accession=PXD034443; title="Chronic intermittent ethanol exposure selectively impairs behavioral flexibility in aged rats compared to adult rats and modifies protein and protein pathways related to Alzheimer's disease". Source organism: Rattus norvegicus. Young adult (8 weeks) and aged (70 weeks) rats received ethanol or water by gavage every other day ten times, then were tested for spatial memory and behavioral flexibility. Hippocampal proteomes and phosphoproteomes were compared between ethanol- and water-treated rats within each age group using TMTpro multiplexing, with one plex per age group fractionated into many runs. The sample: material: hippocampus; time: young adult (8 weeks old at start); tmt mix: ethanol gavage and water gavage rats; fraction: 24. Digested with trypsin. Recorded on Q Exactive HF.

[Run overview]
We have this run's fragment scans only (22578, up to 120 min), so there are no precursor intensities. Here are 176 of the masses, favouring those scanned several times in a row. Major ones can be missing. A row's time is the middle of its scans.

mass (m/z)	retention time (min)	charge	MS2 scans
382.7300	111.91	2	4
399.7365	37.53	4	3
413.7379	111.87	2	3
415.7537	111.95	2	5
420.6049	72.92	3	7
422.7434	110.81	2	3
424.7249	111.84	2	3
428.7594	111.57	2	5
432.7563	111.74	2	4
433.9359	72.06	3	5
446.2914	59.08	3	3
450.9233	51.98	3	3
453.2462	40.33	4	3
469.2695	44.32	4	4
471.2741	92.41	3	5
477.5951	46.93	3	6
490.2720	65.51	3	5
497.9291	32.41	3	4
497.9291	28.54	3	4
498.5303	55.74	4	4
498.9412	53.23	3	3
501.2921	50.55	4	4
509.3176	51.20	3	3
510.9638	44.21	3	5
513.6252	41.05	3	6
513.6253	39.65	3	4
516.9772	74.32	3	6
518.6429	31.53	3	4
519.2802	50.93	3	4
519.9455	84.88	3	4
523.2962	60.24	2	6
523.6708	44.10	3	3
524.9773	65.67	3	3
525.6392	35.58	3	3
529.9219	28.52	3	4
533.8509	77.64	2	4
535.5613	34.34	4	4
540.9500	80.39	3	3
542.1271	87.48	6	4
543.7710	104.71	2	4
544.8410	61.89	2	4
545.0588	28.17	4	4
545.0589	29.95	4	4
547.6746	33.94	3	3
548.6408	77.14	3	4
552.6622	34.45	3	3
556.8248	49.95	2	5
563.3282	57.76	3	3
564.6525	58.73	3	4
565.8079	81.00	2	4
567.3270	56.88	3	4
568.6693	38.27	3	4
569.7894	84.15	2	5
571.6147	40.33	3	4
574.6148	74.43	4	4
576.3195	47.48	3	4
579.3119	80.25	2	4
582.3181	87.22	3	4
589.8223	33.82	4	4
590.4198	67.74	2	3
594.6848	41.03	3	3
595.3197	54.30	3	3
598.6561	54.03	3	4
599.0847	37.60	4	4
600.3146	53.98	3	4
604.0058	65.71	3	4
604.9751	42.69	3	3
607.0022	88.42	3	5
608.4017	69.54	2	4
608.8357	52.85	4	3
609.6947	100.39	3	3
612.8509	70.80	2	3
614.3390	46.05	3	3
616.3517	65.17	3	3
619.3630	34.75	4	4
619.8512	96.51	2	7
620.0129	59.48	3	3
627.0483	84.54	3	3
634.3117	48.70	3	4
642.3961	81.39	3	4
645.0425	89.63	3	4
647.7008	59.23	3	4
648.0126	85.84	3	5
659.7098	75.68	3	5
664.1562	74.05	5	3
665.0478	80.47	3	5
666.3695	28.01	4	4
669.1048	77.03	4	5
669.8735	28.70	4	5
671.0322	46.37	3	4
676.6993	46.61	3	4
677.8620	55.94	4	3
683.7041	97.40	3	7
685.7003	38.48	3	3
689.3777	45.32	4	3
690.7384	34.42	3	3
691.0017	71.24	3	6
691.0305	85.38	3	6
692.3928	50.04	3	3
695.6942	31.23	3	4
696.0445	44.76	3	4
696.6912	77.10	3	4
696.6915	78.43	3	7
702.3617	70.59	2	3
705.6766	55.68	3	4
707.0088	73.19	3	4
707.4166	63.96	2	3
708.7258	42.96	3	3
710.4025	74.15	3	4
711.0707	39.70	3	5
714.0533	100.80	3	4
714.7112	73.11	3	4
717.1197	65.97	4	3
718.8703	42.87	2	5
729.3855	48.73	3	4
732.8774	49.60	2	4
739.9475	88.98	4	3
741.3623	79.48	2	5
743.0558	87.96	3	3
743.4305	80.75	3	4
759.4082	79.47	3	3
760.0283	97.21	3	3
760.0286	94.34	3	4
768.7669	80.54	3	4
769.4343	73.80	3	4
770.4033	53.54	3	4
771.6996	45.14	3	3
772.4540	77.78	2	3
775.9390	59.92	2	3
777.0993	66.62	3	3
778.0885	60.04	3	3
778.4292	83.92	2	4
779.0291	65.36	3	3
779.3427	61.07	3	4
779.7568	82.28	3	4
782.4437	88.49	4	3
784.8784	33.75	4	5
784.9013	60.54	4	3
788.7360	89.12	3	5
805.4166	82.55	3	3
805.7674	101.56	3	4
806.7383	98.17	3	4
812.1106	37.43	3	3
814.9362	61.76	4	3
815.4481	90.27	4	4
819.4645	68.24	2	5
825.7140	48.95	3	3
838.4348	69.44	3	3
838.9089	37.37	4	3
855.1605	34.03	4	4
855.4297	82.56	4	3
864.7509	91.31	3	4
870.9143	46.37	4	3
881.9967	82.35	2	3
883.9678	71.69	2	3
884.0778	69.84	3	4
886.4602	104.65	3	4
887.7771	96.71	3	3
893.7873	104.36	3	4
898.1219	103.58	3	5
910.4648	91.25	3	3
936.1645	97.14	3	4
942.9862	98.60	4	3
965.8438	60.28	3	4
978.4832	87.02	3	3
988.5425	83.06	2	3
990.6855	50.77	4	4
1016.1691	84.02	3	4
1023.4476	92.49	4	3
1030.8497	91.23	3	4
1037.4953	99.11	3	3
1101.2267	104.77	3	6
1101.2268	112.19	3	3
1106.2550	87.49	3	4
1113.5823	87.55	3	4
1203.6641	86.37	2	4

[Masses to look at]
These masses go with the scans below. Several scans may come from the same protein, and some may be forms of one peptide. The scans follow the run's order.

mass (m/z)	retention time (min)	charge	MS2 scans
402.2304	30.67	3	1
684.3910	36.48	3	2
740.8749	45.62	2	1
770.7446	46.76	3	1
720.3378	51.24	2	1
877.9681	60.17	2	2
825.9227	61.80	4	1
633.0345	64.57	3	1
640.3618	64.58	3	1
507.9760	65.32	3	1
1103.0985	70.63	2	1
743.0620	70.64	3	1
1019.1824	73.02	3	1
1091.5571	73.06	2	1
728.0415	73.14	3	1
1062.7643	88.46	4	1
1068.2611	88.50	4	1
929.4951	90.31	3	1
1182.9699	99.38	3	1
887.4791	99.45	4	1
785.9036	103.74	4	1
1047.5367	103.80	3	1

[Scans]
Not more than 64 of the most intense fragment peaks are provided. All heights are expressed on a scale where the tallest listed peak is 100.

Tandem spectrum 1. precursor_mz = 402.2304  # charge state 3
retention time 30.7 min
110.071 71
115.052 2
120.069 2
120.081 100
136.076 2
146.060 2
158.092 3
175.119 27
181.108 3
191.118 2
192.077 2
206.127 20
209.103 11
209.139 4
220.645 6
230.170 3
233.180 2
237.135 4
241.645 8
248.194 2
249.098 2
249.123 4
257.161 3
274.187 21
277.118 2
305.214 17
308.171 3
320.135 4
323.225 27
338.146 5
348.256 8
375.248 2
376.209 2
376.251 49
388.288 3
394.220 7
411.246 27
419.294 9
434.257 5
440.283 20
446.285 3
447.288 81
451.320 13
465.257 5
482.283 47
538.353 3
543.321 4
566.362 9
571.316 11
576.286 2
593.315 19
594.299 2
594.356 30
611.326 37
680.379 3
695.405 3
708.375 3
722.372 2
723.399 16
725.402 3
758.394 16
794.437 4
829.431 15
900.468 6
Peak identities: y1 at 175.119, y2 at 274.187, y3 at 411.246, y3(2+) at 206.127, y4 at 482.283, y4(2+) at 241.645, y5 at 611.326, y6 at 758.394, y7 at 829.431, b1 at 376.251, b2 at 447.288, b3 at 594.356, b4 at 723.399, b5 at 794.437, y1-NH3 at 158.092, y2-NH3 at 257.161, y3-NH3 at 394.220, y4-NH3 at 465.257, y5-H2O at 593.315, y5-NH3 at 594.299, a1 at 348.256, a2 at 419.294, a3 at 566.362, a4 at 695.405, int(AH-CO) at 181.108, int(AH) at 209.103, int(HV-CO) at 209.139, int(HV) at 237.135, int(FE-CO) at 249.123, int(FE) at 277.118, int(AHV) at 308.171, int(EAH-H2O) at 320.135, int(EAH) at 338.146, imm(H) at 110.071, imm(F) at 120.081, cleaved tag at 305.214
Ranked matches:
- (tmtpro)-AAFEAHVR | near certain, 99%

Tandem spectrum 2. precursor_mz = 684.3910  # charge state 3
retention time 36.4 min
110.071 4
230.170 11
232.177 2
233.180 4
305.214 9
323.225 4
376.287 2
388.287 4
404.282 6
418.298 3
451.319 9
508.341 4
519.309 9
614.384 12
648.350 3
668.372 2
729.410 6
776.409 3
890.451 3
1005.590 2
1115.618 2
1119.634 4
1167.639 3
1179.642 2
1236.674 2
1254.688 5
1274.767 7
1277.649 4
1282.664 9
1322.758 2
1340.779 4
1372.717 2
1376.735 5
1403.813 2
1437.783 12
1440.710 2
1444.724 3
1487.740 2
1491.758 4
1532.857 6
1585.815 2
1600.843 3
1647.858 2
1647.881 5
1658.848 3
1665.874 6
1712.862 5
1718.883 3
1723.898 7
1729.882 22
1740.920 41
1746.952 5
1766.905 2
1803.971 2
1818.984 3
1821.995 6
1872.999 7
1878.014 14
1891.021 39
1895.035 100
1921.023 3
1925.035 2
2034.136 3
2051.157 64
Peak identities: y1 at 451.319, y2 at 614.384, y3 at 729.410, y6 at 1403.813, y7 at 1532.857, y8 at 1647.881, b1 at 404.282, b2 at 519.309, b3 at 648.350, b4 at 776.409, b5 at 890.451, b6 at 1322.758, b7 at 1437.783, b8 at 1600.843, a1 at 376.287, p at 2051.157, cleaved tag at 305.214
Ranked matches:
- (tmtpro)-VDEQNK(tmtpro)DYK(tmtpro) | near certain, 99%

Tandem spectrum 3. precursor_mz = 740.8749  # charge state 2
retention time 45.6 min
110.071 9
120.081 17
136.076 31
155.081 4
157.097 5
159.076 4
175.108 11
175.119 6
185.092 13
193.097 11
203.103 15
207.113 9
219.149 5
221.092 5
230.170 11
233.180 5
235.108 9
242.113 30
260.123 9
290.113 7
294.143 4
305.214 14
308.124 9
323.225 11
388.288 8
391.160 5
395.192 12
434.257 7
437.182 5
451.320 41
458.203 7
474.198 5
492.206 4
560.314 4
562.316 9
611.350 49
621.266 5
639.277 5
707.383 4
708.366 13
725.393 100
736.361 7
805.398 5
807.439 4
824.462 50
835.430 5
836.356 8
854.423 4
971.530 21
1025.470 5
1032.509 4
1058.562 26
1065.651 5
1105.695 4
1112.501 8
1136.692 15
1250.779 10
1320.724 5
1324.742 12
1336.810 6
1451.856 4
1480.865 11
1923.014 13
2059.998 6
Peak identities: y1 at 451.320, y2 at 611.350, y3 at 725.393, y4 at 824.462, y5 at 971.530, y6 at 1058.562, b2 at 203.103, b3 at 260.123, y3-H2O at 707.383, y3-NH3 at 708.366, y4-NH3 at 807.439, b2-H2O at 185.092, b3-H2O at 242.113, b5-H2O at 492.206, b6-H2O at 639.277, a2 at 175.108, int(TG) at 159.076, int(GY-CO) at 193.097, int(SF-CO) at 207.113, int(GY) at 221.092, int(SF) at 235.108, int(GYS-H2O) at 290.113, int(GYS) at 308.124, imm(F) at 120.081, imm(Y) at 136.076, cleaved tag at 305.214
Ranked matches:
- TTGYSFVNC(cam)K(tmtpro) | near certain, 99%

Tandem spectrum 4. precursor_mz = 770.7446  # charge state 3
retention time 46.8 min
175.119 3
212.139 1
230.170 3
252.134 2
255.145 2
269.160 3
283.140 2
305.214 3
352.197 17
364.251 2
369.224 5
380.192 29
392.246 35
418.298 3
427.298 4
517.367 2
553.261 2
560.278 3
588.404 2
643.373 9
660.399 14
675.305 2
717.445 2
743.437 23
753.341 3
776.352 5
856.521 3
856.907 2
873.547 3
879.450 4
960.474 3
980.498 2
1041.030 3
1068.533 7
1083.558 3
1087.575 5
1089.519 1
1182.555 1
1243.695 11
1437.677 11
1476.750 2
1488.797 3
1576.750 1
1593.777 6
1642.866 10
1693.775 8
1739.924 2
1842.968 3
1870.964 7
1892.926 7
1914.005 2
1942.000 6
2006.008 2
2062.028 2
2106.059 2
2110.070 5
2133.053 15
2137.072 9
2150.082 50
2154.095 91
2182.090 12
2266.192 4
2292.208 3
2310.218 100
Peak identities: y1 at 175.119, y3 at 369.224, y9 at 879.450, y10 at 980.498, y12 at 1182.555, y15 at 1437.677, y16 at 1593.777, y19 at 1892.926, b1 at 418.298, b2 at 517.367, b3 at 588.404, b4 at 717.445, b5 at 873.547, b9 at 1243.695, b12 at 1488.797, b14 at 1642.866, b15 at 1739.924, b16 at 1870.964, b17 at 1942.000, y2-NH3 at 255.145, y3-NH3 at 352.197, y16-NH3 at 1576.750, b5-NH3 at 856.521, a16 at 1842.968, a17 at 1914.005, p at 2310.218, cleaved tag at 305.214
Ranked matches:
- (tmtpro)-IVAERPGTN(deam)STGPGPMAPPR | near certain, 99%

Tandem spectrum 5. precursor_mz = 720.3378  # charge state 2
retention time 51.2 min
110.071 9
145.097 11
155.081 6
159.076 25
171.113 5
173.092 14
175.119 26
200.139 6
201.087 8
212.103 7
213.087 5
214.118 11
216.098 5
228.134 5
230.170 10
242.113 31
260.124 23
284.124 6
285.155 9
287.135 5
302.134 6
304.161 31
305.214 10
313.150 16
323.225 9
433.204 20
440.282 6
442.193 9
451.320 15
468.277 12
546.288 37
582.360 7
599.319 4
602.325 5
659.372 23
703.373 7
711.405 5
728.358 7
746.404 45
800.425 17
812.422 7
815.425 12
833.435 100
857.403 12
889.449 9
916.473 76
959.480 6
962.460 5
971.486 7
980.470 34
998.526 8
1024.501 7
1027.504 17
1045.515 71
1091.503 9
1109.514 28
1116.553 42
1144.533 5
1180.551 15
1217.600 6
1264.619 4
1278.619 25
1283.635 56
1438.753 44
Peak identities: -
Ranked matches: no reliable match

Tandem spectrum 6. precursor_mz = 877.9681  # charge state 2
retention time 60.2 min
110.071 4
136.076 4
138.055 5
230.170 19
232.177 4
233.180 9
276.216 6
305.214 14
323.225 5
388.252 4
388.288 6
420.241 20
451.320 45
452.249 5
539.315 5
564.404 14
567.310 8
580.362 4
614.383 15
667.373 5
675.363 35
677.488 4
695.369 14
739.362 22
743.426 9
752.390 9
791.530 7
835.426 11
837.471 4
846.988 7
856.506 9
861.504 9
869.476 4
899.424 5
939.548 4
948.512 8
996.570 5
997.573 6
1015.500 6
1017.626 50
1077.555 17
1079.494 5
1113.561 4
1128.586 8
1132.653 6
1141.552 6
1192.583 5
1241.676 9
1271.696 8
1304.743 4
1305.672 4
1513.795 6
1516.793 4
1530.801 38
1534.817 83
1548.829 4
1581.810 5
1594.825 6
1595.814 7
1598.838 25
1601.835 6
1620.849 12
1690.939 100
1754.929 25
Peak identities: y1 at 451.320, y2 at 614.383, y3 at 743.426, y4 at 856.506, b1 at 420.241, b2 at 567.310, b3 at 695.369, b4 at 752.390, b5 at 899.424, b7 at 1141.552, y5-CH4SO at 939.548, y6-CH4SO at 996.570, y8-CH4SO at 1271.696, b5-CH4SO at 835.426, b6-CH4SO at 948.512, b7-CH4SO at 1077.555, a2 at 539.315, a3 at 667.373, a7 at 1113.561, p at 1754.929, imm(Y) at 136.076, cleaved tag at 305.214
Ranked matches:
- (tmtpro)-DFQGM(ox)LEYK(tmtpro) | near certain, 99%
Further peaks fit a co-eluting peptide: (tmtpro)-M(ox)ATDPENIIK(tmtpro) (2+, m/z 878.49): y2 at 564.404, y3 at 677.488, b4 at 739.362, y4 at 791.530, y6 at 1017.626, b7 at 1079.494, y7 at 1132.653, b8 at 1192.583, y9 at 1304.743, b9 at 1305.672

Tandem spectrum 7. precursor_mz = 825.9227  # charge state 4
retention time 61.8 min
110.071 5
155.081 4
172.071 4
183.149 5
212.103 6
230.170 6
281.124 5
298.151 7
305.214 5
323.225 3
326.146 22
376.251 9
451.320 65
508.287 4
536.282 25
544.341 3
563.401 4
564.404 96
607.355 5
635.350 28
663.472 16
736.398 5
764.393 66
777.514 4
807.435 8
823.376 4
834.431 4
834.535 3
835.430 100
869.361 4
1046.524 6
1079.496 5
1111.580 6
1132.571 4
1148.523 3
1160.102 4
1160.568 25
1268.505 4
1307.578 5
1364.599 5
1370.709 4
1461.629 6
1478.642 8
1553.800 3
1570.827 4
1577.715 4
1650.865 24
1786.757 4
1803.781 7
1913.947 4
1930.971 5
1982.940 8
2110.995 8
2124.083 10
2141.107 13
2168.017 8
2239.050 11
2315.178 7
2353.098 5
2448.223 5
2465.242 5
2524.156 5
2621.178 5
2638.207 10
Peak identities: y1 at 451.320, y2 at 564.404, y3 at 663.472, y4 at 777.514, y5 at 834.535, y13 at 1570.827, y16 at 1930.971, y18 at 2141.107, b1 at 376.251, b2 at 536.282, b3 at 635.350, b4 at 764.393, b5 at 835.430, b8 at 1046.524, b9 at 1160.568, b11 at 1370.709, b16 at 1982.940, b17 at 2110.995, b18 at 2168.017, b19 at 2239.050, b21 at 2353.098, b23 at 2524.156, b24 at 2638.207, y13-NH3 at 1553.800, y16-NH3 at 1913.947, y18-NH3 at 2124.083, y22-H2O at 2448.223, b24-NH3 at 2621.178, a2 at 508.287, a3 at 607.355, a4 at 736.398, a5 at 807.435, a9 at 1132.571, int(PG) at 155.081, int(GN) at 172.071, int(NP) at 212.103, int(PGGN) at 326.146, imm(H) at 110.071, cleaved tag at 305.214
Ranked matches:
- (tmtpro)-AC(cam)VEAPGGNPIC(cam)SLHDQGAGGNGNVLK(tmtpro) | near certain, 99%

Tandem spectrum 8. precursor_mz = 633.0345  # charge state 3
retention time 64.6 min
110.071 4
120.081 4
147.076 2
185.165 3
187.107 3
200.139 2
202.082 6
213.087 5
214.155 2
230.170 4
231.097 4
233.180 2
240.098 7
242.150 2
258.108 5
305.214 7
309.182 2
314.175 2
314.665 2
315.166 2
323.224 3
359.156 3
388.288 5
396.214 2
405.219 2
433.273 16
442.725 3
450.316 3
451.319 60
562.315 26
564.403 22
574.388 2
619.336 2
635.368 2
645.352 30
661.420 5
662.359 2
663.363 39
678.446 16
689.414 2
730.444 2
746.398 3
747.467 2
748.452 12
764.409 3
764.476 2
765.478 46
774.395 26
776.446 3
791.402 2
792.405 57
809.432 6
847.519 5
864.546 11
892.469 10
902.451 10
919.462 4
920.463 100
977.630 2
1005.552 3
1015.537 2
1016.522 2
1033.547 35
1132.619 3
Peak identities: y1 at 451.319, y2 at 564.403, y3 at 678.446, y4 at 765.478, y5 at 864.546, y6 at 977.630, b1 at 433.273, b2 at 562.315, b3 at 663.363, b4 at 792.405, b5 at 920.463, b6 at 1033.547, b7 at 1132.619, y3-NH3 at 661.420, y4-H2O at 747.467, y4-NH3 at 748.452, y5-NH3 at 847.519, b3-H2O at 645.352, b4-H2O at 774.395, b5-H2O at 902.451, b6-H2O at 1015.537, b6-NH3 at 1016.522, a3 at 635.368, a4 at 764.409, a5 at 892.469, a6 at 1005.552, int(VS) at 187.107, int(SN) at 202.082, int(ET-H2O) at 213.087, int(QL-CO) at 214.155, int(ET) at 231.097, int(EQ-H2O) at 240.098, int(QL) at 242.150, int(EQ) at 258.108, int(SNL) at 315.166, int(TEQ) at 359.156, cleaved tag at 305.214
Ranked matches:
- (tmtpro)-QETEQLVSNLK(tmtpro) | near certain, 99%

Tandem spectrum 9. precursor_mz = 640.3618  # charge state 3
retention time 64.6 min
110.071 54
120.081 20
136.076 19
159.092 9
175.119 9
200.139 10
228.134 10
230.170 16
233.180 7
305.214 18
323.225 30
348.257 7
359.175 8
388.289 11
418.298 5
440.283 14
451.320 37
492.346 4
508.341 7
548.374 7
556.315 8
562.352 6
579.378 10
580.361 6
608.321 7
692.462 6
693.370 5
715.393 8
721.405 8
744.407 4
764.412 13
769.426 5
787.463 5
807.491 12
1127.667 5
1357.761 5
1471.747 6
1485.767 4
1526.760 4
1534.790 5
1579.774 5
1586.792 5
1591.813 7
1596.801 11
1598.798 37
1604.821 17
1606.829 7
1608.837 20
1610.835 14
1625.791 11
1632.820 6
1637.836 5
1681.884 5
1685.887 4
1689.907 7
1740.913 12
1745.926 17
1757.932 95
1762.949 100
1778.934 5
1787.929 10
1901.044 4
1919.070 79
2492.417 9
Peak identities: -
Ranked matches: unidentified

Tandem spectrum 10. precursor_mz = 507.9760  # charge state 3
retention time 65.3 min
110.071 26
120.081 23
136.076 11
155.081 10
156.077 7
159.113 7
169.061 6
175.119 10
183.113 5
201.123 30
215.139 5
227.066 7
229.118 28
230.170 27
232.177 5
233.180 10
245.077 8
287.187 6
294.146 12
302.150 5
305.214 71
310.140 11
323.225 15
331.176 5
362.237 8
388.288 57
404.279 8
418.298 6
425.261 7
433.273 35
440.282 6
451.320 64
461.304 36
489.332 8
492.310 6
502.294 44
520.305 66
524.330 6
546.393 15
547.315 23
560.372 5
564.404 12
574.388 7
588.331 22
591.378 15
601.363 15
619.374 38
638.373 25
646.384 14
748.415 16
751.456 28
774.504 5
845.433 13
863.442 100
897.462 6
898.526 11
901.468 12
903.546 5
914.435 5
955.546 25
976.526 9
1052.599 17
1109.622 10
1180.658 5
Peak identities: -
Ranked matches: not identified

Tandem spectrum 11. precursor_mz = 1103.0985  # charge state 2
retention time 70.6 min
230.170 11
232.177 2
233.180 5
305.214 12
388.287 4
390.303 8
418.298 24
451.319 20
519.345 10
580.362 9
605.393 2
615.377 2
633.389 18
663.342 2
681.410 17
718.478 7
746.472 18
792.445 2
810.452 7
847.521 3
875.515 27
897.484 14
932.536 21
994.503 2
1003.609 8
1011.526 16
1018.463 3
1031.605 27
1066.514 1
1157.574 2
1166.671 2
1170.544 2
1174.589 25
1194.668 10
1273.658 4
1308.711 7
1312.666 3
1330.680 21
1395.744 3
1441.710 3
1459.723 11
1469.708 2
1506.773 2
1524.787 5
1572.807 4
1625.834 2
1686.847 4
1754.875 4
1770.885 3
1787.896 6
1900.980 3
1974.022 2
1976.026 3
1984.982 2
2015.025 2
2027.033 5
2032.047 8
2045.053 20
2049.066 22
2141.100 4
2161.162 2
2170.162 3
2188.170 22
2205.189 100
Peak identities: y1 at 451.319, y2 at 580.362, y3 at 681.410, y4 at 810.452, y5 at 897.484, y6 at 1011.526, y7 at 1174.589, y8 at 1273.658, y9 at 1330.680, y10 at 1459.723, y11 at 1572.807, y12 at 1686.847, y13 at 1787.896, b1 at 418.298, b2 at 519.345, b3 at 633.389, b4 at 746.472, b5 at 875.515, b6 at 932.536, b7 at 1031.605, b8 at 1194.668, b9 at 1308.711, b10 at 1395.744, b11 at 1524.787, b12 at 1625.834, b13 at 1754.875, y4-H2O at 792.445, y6-NH3 at 994.503, y9-H2O at 1312.666, y10-H2O at 1441.710, b3-H2O at 615.377, b11-H2O at 1506.773, a1 at 390.303, a3 at 605.393, a4 at 718.478, a5 at 847.521, a7 at 1003.609, a8 at 1166.671, p at 2205.189, cleaved tag at 305.214
Ranked matches:
- (tmtpro)-LTNLEGVYNSETEK(tmtpro) | near certain, 99%

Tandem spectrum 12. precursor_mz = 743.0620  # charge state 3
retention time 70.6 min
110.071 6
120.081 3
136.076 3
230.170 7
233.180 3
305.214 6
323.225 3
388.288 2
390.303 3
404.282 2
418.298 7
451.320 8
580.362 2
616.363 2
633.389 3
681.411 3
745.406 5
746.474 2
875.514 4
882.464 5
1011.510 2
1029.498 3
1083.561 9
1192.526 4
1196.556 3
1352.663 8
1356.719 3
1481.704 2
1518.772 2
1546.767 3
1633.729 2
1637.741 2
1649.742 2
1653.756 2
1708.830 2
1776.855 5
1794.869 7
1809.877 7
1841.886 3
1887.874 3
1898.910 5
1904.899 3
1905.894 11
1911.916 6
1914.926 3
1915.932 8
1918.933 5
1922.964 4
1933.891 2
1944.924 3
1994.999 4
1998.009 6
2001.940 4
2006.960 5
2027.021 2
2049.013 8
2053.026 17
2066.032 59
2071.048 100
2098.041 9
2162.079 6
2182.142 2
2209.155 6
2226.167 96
Peak identities: -
Ranked matches: unidentified

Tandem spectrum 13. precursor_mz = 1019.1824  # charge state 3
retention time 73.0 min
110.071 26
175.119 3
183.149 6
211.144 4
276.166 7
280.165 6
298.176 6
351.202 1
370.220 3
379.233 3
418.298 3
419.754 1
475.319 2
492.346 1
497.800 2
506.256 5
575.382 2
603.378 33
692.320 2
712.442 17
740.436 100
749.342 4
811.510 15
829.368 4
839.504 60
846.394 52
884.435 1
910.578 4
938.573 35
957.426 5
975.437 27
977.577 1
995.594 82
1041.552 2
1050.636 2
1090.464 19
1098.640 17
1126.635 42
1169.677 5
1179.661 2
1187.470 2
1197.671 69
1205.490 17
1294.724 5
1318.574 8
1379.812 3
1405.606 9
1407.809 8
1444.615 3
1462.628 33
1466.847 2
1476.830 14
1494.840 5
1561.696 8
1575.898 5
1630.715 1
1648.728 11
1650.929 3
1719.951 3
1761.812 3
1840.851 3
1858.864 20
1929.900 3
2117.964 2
Peak identities: y1 at 175.119, y2 at 276.166, y4 at 506.256, y6 at 692.320, y7 at 749.342, y8 at 846.394, y9 at 975.437, y10 at 1090.464, y11 at 1205.490, y12 at 1318.574, y13 at 1405.606, y14 at 1462.628, y15 at 1561.696, y16 at 1648.728, y17 at 1761.812, y18 at 1858.864, y19 at 1929.900, y21 at 2117.964, b1 at 418.298, b2 at 475.319, b3 at 603.378, b4 at 740.436, b5 at 839.504, b6 at 938.573, b7 at 995.594, b8 at 1126.635, b9 at 1197.671, b10 at 1294.724, b11 at 1407.809, b12 at 1494.840, b14 at 1650.929, y8-NH3 at 829.368, y9-H2O at 957.426, y11-H2O at 1187.470, y14-H2O at 1444.615, y16-H2O at 1630.715, y18-H2O at 1840.851, b7-H2O at 977.577, b9-H2O at 1179.661, b12-H2O at 1476.830, b13-H2O at 1575.898, b15-H2O at 1719.951, a3 at 575.382, a4 at 712.442, a5 at 811.510, a6 at 910.578, a8 at 1098.640, a9 at 1169.677, a11 at 1379.812, a12 at 1466.847, int(PL-CO) at 183.149, int(PL) at 211.144, int(PLS-H2O) at 280.165, int(PLS) at 298.176, imm(H) at 110.071
Ranked matches:
- (tmtpro)-LGQHVVGMAPLSVGSLDDEPGGETETR | near certain, 99%

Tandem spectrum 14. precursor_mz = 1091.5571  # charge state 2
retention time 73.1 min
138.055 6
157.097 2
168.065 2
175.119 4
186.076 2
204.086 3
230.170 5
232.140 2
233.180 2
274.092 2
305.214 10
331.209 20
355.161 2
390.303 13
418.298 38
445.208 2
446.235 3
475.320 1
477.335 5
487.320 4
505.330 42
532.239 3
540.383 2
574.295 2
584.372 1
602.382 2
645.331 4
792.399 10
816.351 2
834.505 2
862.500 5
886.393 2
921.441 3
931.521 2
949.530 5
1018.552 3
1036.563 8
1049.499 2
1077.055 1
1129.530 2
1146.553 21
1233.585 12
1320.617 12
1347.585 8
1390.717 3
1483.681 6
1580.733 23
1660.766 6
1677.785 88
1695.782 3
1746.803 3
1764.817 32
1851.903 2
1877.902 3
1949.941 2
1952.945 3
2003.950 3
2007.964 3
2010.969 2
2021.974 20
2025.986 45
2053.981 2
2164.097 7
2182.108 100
Peak identities: y1 at 175.119, y2 at 232.140, y3 at 331.209, y4 at 446.235, y5 at 574.295, y6 at 645.331, y7 at 792.399, y8 at 921.441, y9 at 1049.499, y10 at 1146.553, y11 at 1233.585, y12 at 1320.617, y13 at 1483.681, y14 at 1580.733, y15 at 1677.785, y16 at 1764.817, b1 at 418.298, b2 at 505.330, b3 at 602.382, b5 at 862.500, b6 at 949.530, b7 at 1036.563, b10 at 1390.717, b14 at 1851.903, y10-NH3 at 1129.530, y15-NH3 at 1660.766, y16-H2O at 1746.803, b2-H2O at 487.320, b3-H2O at 584.372, b6-H2O at 931.521, b7-H2O at 1018.552, a1 at 390.303, a2 at 477.335, a5 at 834.505, p at 2182.108, int(VG) at 157.097, int(PQE) at 355.161, int(SPPY) at 445.208, int(PPYSS) at 532.239, cleaved tag at 305.214
Ranked matches:
- (tmtpro)-LSPPYSSPQEFAQDVGR | near certain, 99%

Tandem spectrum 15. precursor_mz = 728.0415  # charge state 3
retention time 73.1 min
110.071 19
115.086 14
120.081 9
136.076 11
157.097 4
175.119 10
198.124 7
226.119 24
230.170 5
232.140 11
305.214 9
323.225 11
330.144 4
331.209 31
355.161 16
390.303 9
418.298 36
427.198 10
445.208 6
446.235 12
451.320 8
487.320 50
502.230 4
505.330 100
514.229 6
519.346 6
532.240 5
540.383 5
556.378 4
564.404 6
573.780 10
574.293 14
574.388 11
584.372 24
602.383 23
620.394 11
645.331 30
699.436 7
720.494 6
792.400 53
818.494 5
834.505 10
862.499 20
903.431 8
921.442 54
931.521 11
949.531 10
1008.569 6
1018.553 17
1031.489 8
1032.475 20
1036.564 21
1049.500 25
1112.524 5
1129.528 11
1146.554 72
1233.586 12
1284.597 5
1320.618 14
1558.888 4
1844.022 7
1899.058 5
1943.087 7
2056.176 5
The same neutral mass as scan 14, at another charge and at about the same time. Recurring here: scan 14's y5, y6, y7, y8, y9, y10, y11 and y12.
Peak identities: y1 at 175.119, y2 at 232.140, y3 at 331.209, y4 at 446.235, y5 at 574.293, y6 at 645.331, y7 at 792.400, y8 at 921.442, y9 at 1049.500, y10 at 1146.554, y10(2+) at 573.780, y11 at 1233.586, y12 at 1320.618, b1 at 418.298, b2 at 505.330, b3 at 602.383, b4 at 699.436, b5 at 862.499, b6 at 949.531, b7 at 1036.564, y8-H2O at 903.431, y9-H2O at 1031.489, y9-NH3 at 1032.475, y10-NH3 at 1129.528, b2-H2O at 487.320, b3-H2O at 584.372, b6-H2O at 931.521, b7-H2O at 1018.553, a1 at 390.303, a3 at 574.388, a5 at 834.505, a7 at 1008.569, int(VG) at 157.097, int(PQ-CO) at 198.124, int(PQ) at 226.119, int(PQE) at 355.161, int(SPPY) at 445.208, int(PQEF) at 502.230, int(PPYSS) at 532.240, imm(F) at 120.081, imm(Y) at 136.076, cleaved tag at 305.214
Ranked matches:
- (tmtpro)-LSPPYSSPQEFAQDVGR | near certain, 99%

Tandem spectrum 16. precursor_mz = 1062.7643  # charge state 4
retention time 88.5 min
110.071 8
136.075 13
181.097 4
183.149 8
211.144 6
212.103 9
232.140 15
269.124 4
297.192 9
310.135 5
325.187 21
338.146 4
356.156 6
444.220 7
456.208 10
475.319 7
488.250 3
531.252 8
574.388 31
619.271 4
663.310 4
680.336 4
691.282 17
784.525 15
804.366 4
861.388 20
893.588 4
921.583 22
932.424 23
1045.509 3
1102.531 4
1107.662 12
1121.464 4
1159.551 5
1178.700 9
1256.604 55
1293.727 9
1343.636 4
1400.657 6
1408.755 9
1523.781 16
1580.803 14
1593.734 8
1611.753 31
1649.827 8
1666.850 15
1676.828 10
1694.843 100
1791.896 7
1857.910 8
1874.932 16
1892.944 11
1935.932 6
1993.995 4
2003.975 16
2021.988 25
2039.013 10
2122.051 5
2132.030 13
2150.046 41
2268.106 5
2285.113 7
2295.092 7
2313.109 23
Peak identities: y2 at 232.140, y4 at 444.220, y5 at 531.252, y6 at 691.282, y7 at 804.366, y8 at 861.388, y9 at 932.424, y10 at 1045.509, y11 at 1102.531, y12 at 1159.551, y13 at 1256.604, y14 at 1343.636, y15 at 1400.657, y17 at 1611.753, y20 at 1935.932, b2 at 475.319, b3 at 574.388, b5 at 784.525, b6 at 921.583, b7 at 1107.662, b8 at 1178.700, b9 at 1293.727, b10 at 1408.755, b11 at 1523.781, b12 at 1580.803, b13 at 1694.843, b14 at 1791.896, b15 at 1892.944, b16 at 2021.988, b17 at 2150.046, b18 at 2313.109, y14-H2O(2+) at 663.310, y17-H2O at 1593.734, b13-H2O at 1676.828, b15-H2O at 1874.932, b16-H2O at 2003.975, b17-H2O at 2132.030, b18-H2O at 2295.092, a6 at 893.588, a13 at 1666.850, a16 at 1993.995, a17 at 2122.051, a18 at 2285.113, int(PL-CO) at 183.149, int(PL) at 211.144, int(NP) at 212.103, int(GNP) at 269.124, int(PLN) at 325.187, int(PNGS) at 356.156, int(PTEQ) at 456.208, int(YPLN) at 488.250, int(PTEQY) at 619.271, imm(H) at 110.071, imm(Y) at 136.075
Ranked matches:
- (tmtpro)-GLVPLHWADDDGNPTEQYPLNPNGSPGGIAGIC(cam)SPDGR | near certain, 99%

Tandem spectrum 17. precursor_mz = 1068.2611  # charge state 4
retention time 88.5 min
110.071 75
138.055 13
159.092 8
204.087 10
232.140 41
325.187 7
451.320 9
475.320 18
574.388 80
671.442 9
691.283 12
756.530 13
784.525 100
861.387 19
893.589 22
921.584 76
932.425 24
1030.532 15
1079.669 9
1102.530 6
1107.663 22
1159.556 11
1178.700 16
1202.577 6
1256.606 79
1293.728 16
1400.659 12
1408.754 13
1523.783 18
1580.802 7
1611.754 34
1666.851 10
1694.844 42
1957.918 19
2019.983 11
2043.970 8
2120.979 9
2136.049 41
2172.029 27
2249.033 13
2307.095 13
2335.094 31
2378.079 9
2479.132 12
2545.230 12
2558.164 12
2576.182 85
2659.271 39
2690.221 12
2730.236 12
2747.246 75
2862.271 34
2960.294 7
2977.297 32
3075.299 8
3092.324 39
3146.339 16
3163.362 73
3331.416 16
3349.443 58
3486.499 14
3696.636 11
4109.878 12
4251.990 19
Compared with scan 16, the neutral mass is about 21.99 Da heavier. The peaks in common include scan 16's y6, y8, y9, y11, y12, y13, y15 and y17. Moved by the same mass: that scan's b16 to 2043.970, b17 to 2172.029, b18 to 2335.094.
Peak identities: y2 at 232.140, y6 at 691.283, y8 at 861.387, y9 at 932.425, y11 at 1102.530, y12 at 1159.556, y13 at 1256.606, y15 at 1400.659, y17 at 1611.754, y23 at 2378.079, y24 at 2479.132, y25 at 2576.182, y26 at 2690.221, y27 at 2747.246, y28 at 2862.271, y29 at 2977.297, y30 at 3092.324, y31 at 3163.362, y32 at 3349.443, y33 at 3486.499, y35 at 3696.636, b2 at 475.320, b3 at 574.388, b4 at 671.442, b5 at 784.525, b6 at 921.584, b7 at 1107.663, b8 at 1178.700, b9 at 1293.728, b10 at 1408.754, b11 at 1523.783, b12 at 1580.802, b13 at 1694.844, b16 at 2043.970, b17 at 2172.029, b18 at 2335.094, b20 at 2545.230, b21 at 2659.271, y25-H2O at 2558.164, y27-NH3 at 2730.236, y29-NH3 at 2960.294, y30-NH3 at 3075.299, y31-NH3 at 3146.339, y32-H2O at 3331.416, a5 at 756.530, a6 at 893.589, a7 at 1079.669, a13 at 1666.851, a18 at 2307.095, int(PLN) at 325.187, imm(H) at 110.071, imm(W) at 159.092
Ranked matches:
- (tmtpro)-GLVPLHWADDDGNPTEQYPLNPNGSPGGIAGIC(cam)SPDGR + a sodium ion in place of a proton (+21.982 Da) (site open) | very likely, 90%

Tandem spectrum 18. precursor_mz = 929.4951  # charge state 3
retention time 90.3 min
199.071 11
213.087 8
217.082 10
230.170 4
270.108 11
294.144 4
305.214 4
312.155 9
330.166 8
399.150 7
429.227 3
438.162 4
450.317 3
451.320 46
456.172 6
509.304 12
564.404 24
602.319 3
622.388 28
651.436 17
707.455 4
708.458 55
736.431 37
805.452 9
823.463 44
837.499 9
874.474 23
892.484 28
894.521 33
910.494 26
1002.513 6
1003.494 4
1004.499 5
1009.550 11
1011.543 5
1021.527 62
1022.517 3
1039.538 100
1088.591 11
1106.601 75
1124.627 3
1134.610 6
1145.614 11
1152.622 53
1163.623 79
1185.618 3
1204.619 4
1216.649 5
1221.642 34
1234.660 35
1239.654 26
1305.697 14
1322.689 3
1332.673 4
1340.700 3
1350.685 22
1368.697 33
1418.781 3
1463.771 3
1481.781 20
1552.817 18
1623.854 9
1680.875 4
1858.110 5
Peak identities: y1 at 451.320, y2 at 564.404, y3 at 651.436, y4 at 708.458, y5 at 837.499, y6 at 894.521, y7 at 1009.550, y8 at 1106.601, y9 at 1163.623, y10 at 1234.660, y11 at 1305.697, y12 at 1418.781, y15(2+) at 874.474, b2 at 509.304, b3 at 622.388, b4 at 736.431, b5 at 823.463, b6 at 910.494, b7 at 1039.538, b8 at 1152.622, b9 at 1239.654, b10 at 1368.697, b11 at 1481.781, b12 at 1552.817, b13 at 1623.854, b14 at 1680.875, y8-H2O at 1088.591, y9-H2O at 1145.614, y10-H2O at 1216.649, y21-NH3(2+) at 1204.619, b5-H2O at 805.452, b6-H2O at 892.484, b7-H2O at 1021.527, b7-NH3 at 1022.517, b8-H2O at 1134.610, b9-H2O at 1221.642, b10-H2O at 1350.685, b11-H2O at 1463.771, a7 at 1011.543, a8 at 1124.627, a10 at 1340.700, int(SE-H2O) at 199.071, int(PD) at 213.087, int(SE) at 217.082, int(GPD) at 270.108, int(SEL-H2O) at 312.155, int(SEL) at 330.166, int(PDGE) at 399.150, int(PDGEG) at 456.172, cleaved tag at 305.214
Ranked matches:
- (tmtpro)-GFLNSSELSELAAGPDGEGSLK(tmtpro) | near certain, 99%

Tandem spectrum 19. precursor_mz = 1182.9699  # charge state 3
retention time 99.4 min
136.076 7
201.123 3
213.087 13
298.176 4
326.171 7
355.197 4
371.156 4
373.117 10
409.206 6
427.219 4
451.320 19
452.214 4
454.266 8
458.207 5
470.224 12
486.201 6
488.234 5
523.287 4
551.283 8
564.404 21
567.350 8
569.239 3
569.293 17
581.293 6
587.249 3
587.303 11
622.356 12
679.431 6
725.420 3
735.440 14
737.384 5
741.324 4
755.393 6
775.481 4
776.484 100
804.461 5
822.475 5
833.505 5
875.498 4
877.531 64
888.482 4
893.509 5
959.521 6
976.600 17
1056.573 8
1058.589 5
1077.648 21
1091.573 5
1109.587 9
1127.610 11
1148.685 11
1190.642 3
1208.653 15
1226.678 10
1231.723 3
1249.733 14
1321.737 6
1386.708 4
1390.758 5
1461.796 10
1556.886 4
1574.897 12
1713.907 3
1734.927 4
Peak identities: y1 at 451.320, y2 at 564.404, y3 at 679.431, y4 at 776.484, y5 at 877.531, y6 at 976.600, y7 at 1077.648, y8 at 1148.685, y9 at 1249.733, y12 at 1574.897, y13 at 1734.927, b5 at 488.234, b6 at 587.303, b8 at 755.393, b12 at 1109.587, b13 at 1208.653, b14 at 1321.737, b18 at 1713.907, y9-H2O at 1231.723, y12-H2O at 1556.886, b5-H2O at 470.224, b6-H2O at 569.293, b8-H2O at 737.384, b12-H2O at 1091.573, b13-H2O at 1190.642, b15-H2O at 1390.758, b16-H2O at 1461.796, int(TV) at 201.123, int(PD) at 213.087, int(TVP) at 298.176, int(PDI) at 326.171, int(PGSL) at 355.197, int(C(cam)PD) at 373.117, int(ETVP) at 427.219, int(PGSLV) at 454.266, int(C(cam)PDI) at 486.201, int(PAPGSL) at 523.287, int(PGSLVI) at 567.350, imm(Y) at 136.076
Ranked matches:
- VGTETVPAPGSLVISAYAVC(cam)PDITATVTPDLK(tmtpro) | near certain, 99%

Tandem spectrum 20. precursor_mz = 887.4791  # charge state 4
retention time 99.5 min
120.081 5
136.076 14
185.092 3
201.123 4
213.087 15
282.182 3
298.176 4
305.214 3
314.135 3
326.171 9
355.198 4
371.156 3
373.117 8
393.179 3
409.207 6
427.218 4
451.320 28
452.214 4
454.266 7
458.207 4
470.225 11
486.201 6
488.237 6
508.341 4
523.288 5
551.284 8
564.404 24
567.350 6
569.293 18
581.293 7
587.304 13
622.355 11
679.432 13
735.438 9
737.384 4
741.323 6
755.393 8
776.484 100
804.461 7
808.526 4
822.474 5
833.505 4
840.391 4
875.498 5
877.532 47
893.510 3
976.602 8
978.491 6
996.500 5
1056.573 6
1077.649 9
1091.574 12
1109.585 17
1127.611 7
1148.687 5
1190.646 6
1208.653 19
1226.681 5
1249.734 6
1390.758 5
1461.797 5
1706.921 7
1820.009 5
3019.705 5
The same neutral mass as scan 19, in a different charge state and at about the same time. Shared peaks include that scan's y2, y3, y4, y5, y6, y7, y8 and y9.
Peak identities: y1 at 451.320, y2 at 564.404, y3 at 679.432, y4 at 776.484, y5 at 877.532, y6 at 976.602, y7 at 1077.649, y8 at 1148.687, y9 at 1249.734, b5 at 488.237, b6 at 587.304, b8 at 755.393, b11 at 996.500, b12 at 1109.585, b13 at 1208.653, b5-H2O at 470.225, b6-H2O at 569.293, b8-H2O at 737.384, b11-H2O at 978.491, b12-H2O at 1091.574, b13-H2O at 1190.646, b15-H2O at 1390.758, b16-H2O at 1461.797, int(PD-CO) at 185.092, int(TV) at 201.123, int(PD) at 213.087, int(TVP) at 298.176, int(TPD) at 314.135, int(PDI) at 326.171, int(PGSL) at 355.198, int(C(cam)PD) at 373.117, int(SAYA) at 393.179, int(ETVP) at 427.218, int(PGSLV) at 454.266, int(C(cam)PDI) at 486.201, int(PAPGSL) at 523.288, int(PGSLVI) at 567.350, imm(Y) at 136.076, cleaved tag at 305.214
Ranked matches:
- VGTETVPAPGSLVISAYAVC(cam)PDITATVTPDLK(tmtpro) | very likely, 90%

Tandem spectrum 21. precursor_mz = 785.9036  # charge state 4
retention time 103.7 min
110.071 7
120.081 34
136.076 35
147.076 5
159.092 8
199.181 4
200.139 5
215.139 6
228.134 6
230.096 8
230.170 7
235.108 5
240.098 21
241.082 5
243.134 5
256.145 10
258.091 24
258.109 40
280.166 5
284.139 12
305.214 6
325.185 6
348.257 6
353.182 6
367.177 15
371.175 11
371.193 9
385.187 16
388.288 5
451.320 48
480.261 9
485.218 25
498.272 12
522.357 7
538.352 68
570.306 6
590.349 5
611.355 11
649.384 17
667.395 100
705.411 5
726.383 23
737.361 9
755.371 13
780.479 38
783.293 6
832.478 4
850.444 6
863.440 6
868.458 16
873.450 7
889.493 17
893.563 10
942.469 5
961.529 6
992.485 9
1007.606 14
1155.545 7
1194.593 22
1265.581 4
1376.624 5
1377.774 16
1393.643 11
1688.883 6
Peak identities: y1 at 451.320, y2 at 538.352, y3 at 667.395, y4 at 780.479, y5 at 893.563, y6 at 1007.606, y9 at 1377.774, b2 at 258.109, b3 at 371.193, b6 at 755.371, b7 at 868.458, y3-H2O at 649.384, b2-H2O at 240.098, b2-NH3 at 241.082, b3-H2O at 353.182, b6-H2O at 737.361, b7-H2O at 850.444, int(IN-CO) at 200.139, int(TL) at 215.139, int(IN) at 228.134, int(PC(cam)-CO) at 230.096, int(IE) at 243.134, int(PW-CO) at 256.145, int(PC(cam)) at 258.091, int(PW) at 284.139, int(PWT-H2O) at 367.177, int(PC(cam)I) at 371.175, int(PWT) at 385.187, int(PC(cam)IN) at 485.218, int(IPWT) at 498.272, int(PWTLI) at 611.355, int(PWTLID) at 726.383, imm(F) at 120.081, imm(Y) at 136.076, imm(W) at 159.092, cleaved tag at 305.214
Ranked matches:
- EQIPWTLIDFYDNQPC(cam)INLIESK(tmtpro) | near certain, 99%

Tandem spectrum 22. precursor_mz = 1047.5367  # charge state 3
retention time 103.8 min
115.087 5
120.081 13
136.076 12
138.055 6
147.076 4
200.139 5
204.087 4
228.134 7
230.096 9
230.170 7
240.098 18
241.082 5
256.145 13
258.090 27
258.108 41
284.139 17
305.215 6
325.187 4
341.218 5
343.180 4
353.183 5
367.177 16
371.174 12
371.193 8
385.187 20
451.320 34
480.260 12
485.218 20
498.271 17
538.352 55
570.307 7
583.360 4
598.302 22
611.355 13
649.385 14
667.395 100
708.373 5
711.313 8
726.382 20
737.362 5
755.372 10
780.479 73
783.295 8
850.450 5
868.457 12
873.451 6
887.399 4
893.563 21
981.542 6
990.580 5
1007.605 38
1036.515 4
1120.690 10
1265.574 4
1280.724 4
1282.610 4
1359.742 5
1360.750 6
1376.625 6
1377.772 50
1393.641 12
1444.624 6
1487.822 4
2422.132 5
The same neutral mass as scan 21, at another charge and at about the same time. Shared peaks include that scan's b7, y1, y2, y3, y4, y5, y6 and y9.
Peak identities: y1 at 451.320, y2 at 538.352, y3 at 667.395, y4 at 780.479, y5 at 893.563, y6 at 1007.605, y7 at 1120.690, y8 at 1280.724, y9 at 1377.772, b2 at 258.108, b3 at 371.193, b6 at 755.372, b7 at 868.457, b8 at 981.542, y3-H2O at 649.385, y6-NH3 at 990.580, y9-NH3 at 1360.750, y10-H2O at 1487.822, b2-H2O at 240.098, b2-NH3 at 241.082, b3-H2O at 353.183, b6-H2O at 737.362, b7-H2O at 850.450, int(IN-CO) at 200.139, int(IN) at 228.134, int(PC(cam)-CO) at 230.096, int(PW-CO) at 256.145, int(PC(cam)) at 258.090, int(PW) at 284.139, int(INL) at 341.218, int(PWT-H2O) at 367.177, int(PC(cam)I) at 371.174, int(PWT) at 385.187, int(PC(cam)IN) at 485.218, int(IPWT) at 498.271, int(PC(cam)INL) at 598.302, int(PWTLI) at 611.355, int(PWTLID) at 726.382, imm(F) at 120.081, imm(Y) at 136.076, cleaved tag at 305.215
Ranked matches:
- EQIPWTLIDFYDNQPC(cam)INLIESK(tmtpro) | near certain, 99%

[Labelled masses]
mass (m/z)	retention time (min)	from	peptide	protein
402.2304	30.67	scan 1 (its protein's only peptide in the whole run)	(tmtpro)-AAFEAHVR	Znf365 (rests on one peptide)
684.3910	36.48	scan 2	(tmtpro)-VDEQNK(tmtpro)DYK(tmtpro)	Myo5a
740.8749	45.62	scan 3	TTGYSFVNC(cam)K(tmtpro)	Tsfm
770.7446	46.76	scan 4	(tmtpro)-IVAERPGTN(deam)STGPGPMAPPR	Trim28
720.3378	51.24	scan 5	unlabelled	-
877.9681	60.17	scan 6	(tmtpro)-DFQGM(ox)LEYK(tmtpro)	Myo5a
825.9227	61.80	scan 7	(tmtpro)-AC(cam)VEAPGGNPIC(cam)SLHDQGAGGNGNVLK(tmtpro)	Pfas
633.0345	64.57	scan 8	(tmtpro)-QETEQLVSNLK(tmtpro)	Myo5a
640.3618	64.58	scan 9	unlabelled	-
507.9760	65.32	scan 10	unlabelled	-
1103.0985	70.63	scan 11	(tmtpro)-LTNLEGVYNSETEK(tmtpro)	Myo5a
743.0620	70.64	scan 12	unlabelled	-
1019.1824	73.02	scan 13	(tmtpro)-LGQHVVGMAPLSVGSLDDEPGGETETR	Tsfm
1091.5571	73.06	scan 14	(tmtpro)-LSPPYSSPQEFAQDVGR	Trim28
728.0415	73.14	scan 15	(tmtpro)-LSPPYSSPQEFAQDVGR	Trim28
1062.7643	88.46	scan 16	(tmtpro)-GLVPLHWADDDGNPTEQYPLNPNGSPGGIAGIC(cam)SPDGR	Pfas
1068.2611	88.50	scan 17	(tmtpro)-GLVPLHWADDDGNPTEQYPLNPNGSPGGIAGIC(cam)SPDGR, carrying a sodium ion in place of a proton (+21.982 Da) at an undetermined site	Pfas
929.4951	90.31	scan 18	(tmtpro)-GFLNSSELSELAAGPDGEGSLK(tmtpro)	Tsfm
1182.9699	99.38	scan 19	VGTETVPAPGSLVISAYAVC(cam)PDITATVTPDLK(tmtpro)	Pfas
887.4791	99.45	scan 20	VGTETVPAPGSLVISAYAVC(cam)PDITATVTPDLK(tmtpro)	Pfas
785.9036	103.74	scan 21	EQIPWTLIDFYDNQPC(cam)INLIESK(tmtpro)	Myo5a
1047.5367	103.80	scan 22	EQIPWTLIDFYDNQPC(cam)INLIESK(tmtpro)	Myo5a

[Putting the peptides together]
- Scans 2, 6, 8, 11, 21 and 22: 5 peptides of Unconventional myosin-Va (Myo5a, Q9QYF3). These scans cover residues 480-502, 936-944, 950-963, 1018-1028 and 1445-1453 of its 1828 residues.
- Scans 3, 13 and 18: 3 peptides of Elongation factor Ts, mitochondrial (Tsfm, Q9QYU2). These scans cover residues 55-64, 161-182 and 255-281 of its 324 residues.
- Scans 4, 14 and 15: 2 peptides of Transcription intermediary factor 1-beta (Trim28, O08629). These scans cover residues 410-429 and 752-768 of its 835 residues.
- Scans 7, 16, 17, 19 and 20: 3 peptides of Phosphoribosylformylglycinamidine synthase (Pfas, D4AB17). These scans cover residues 501-527, 811-842 and 1252-1289 of its 1337 residues.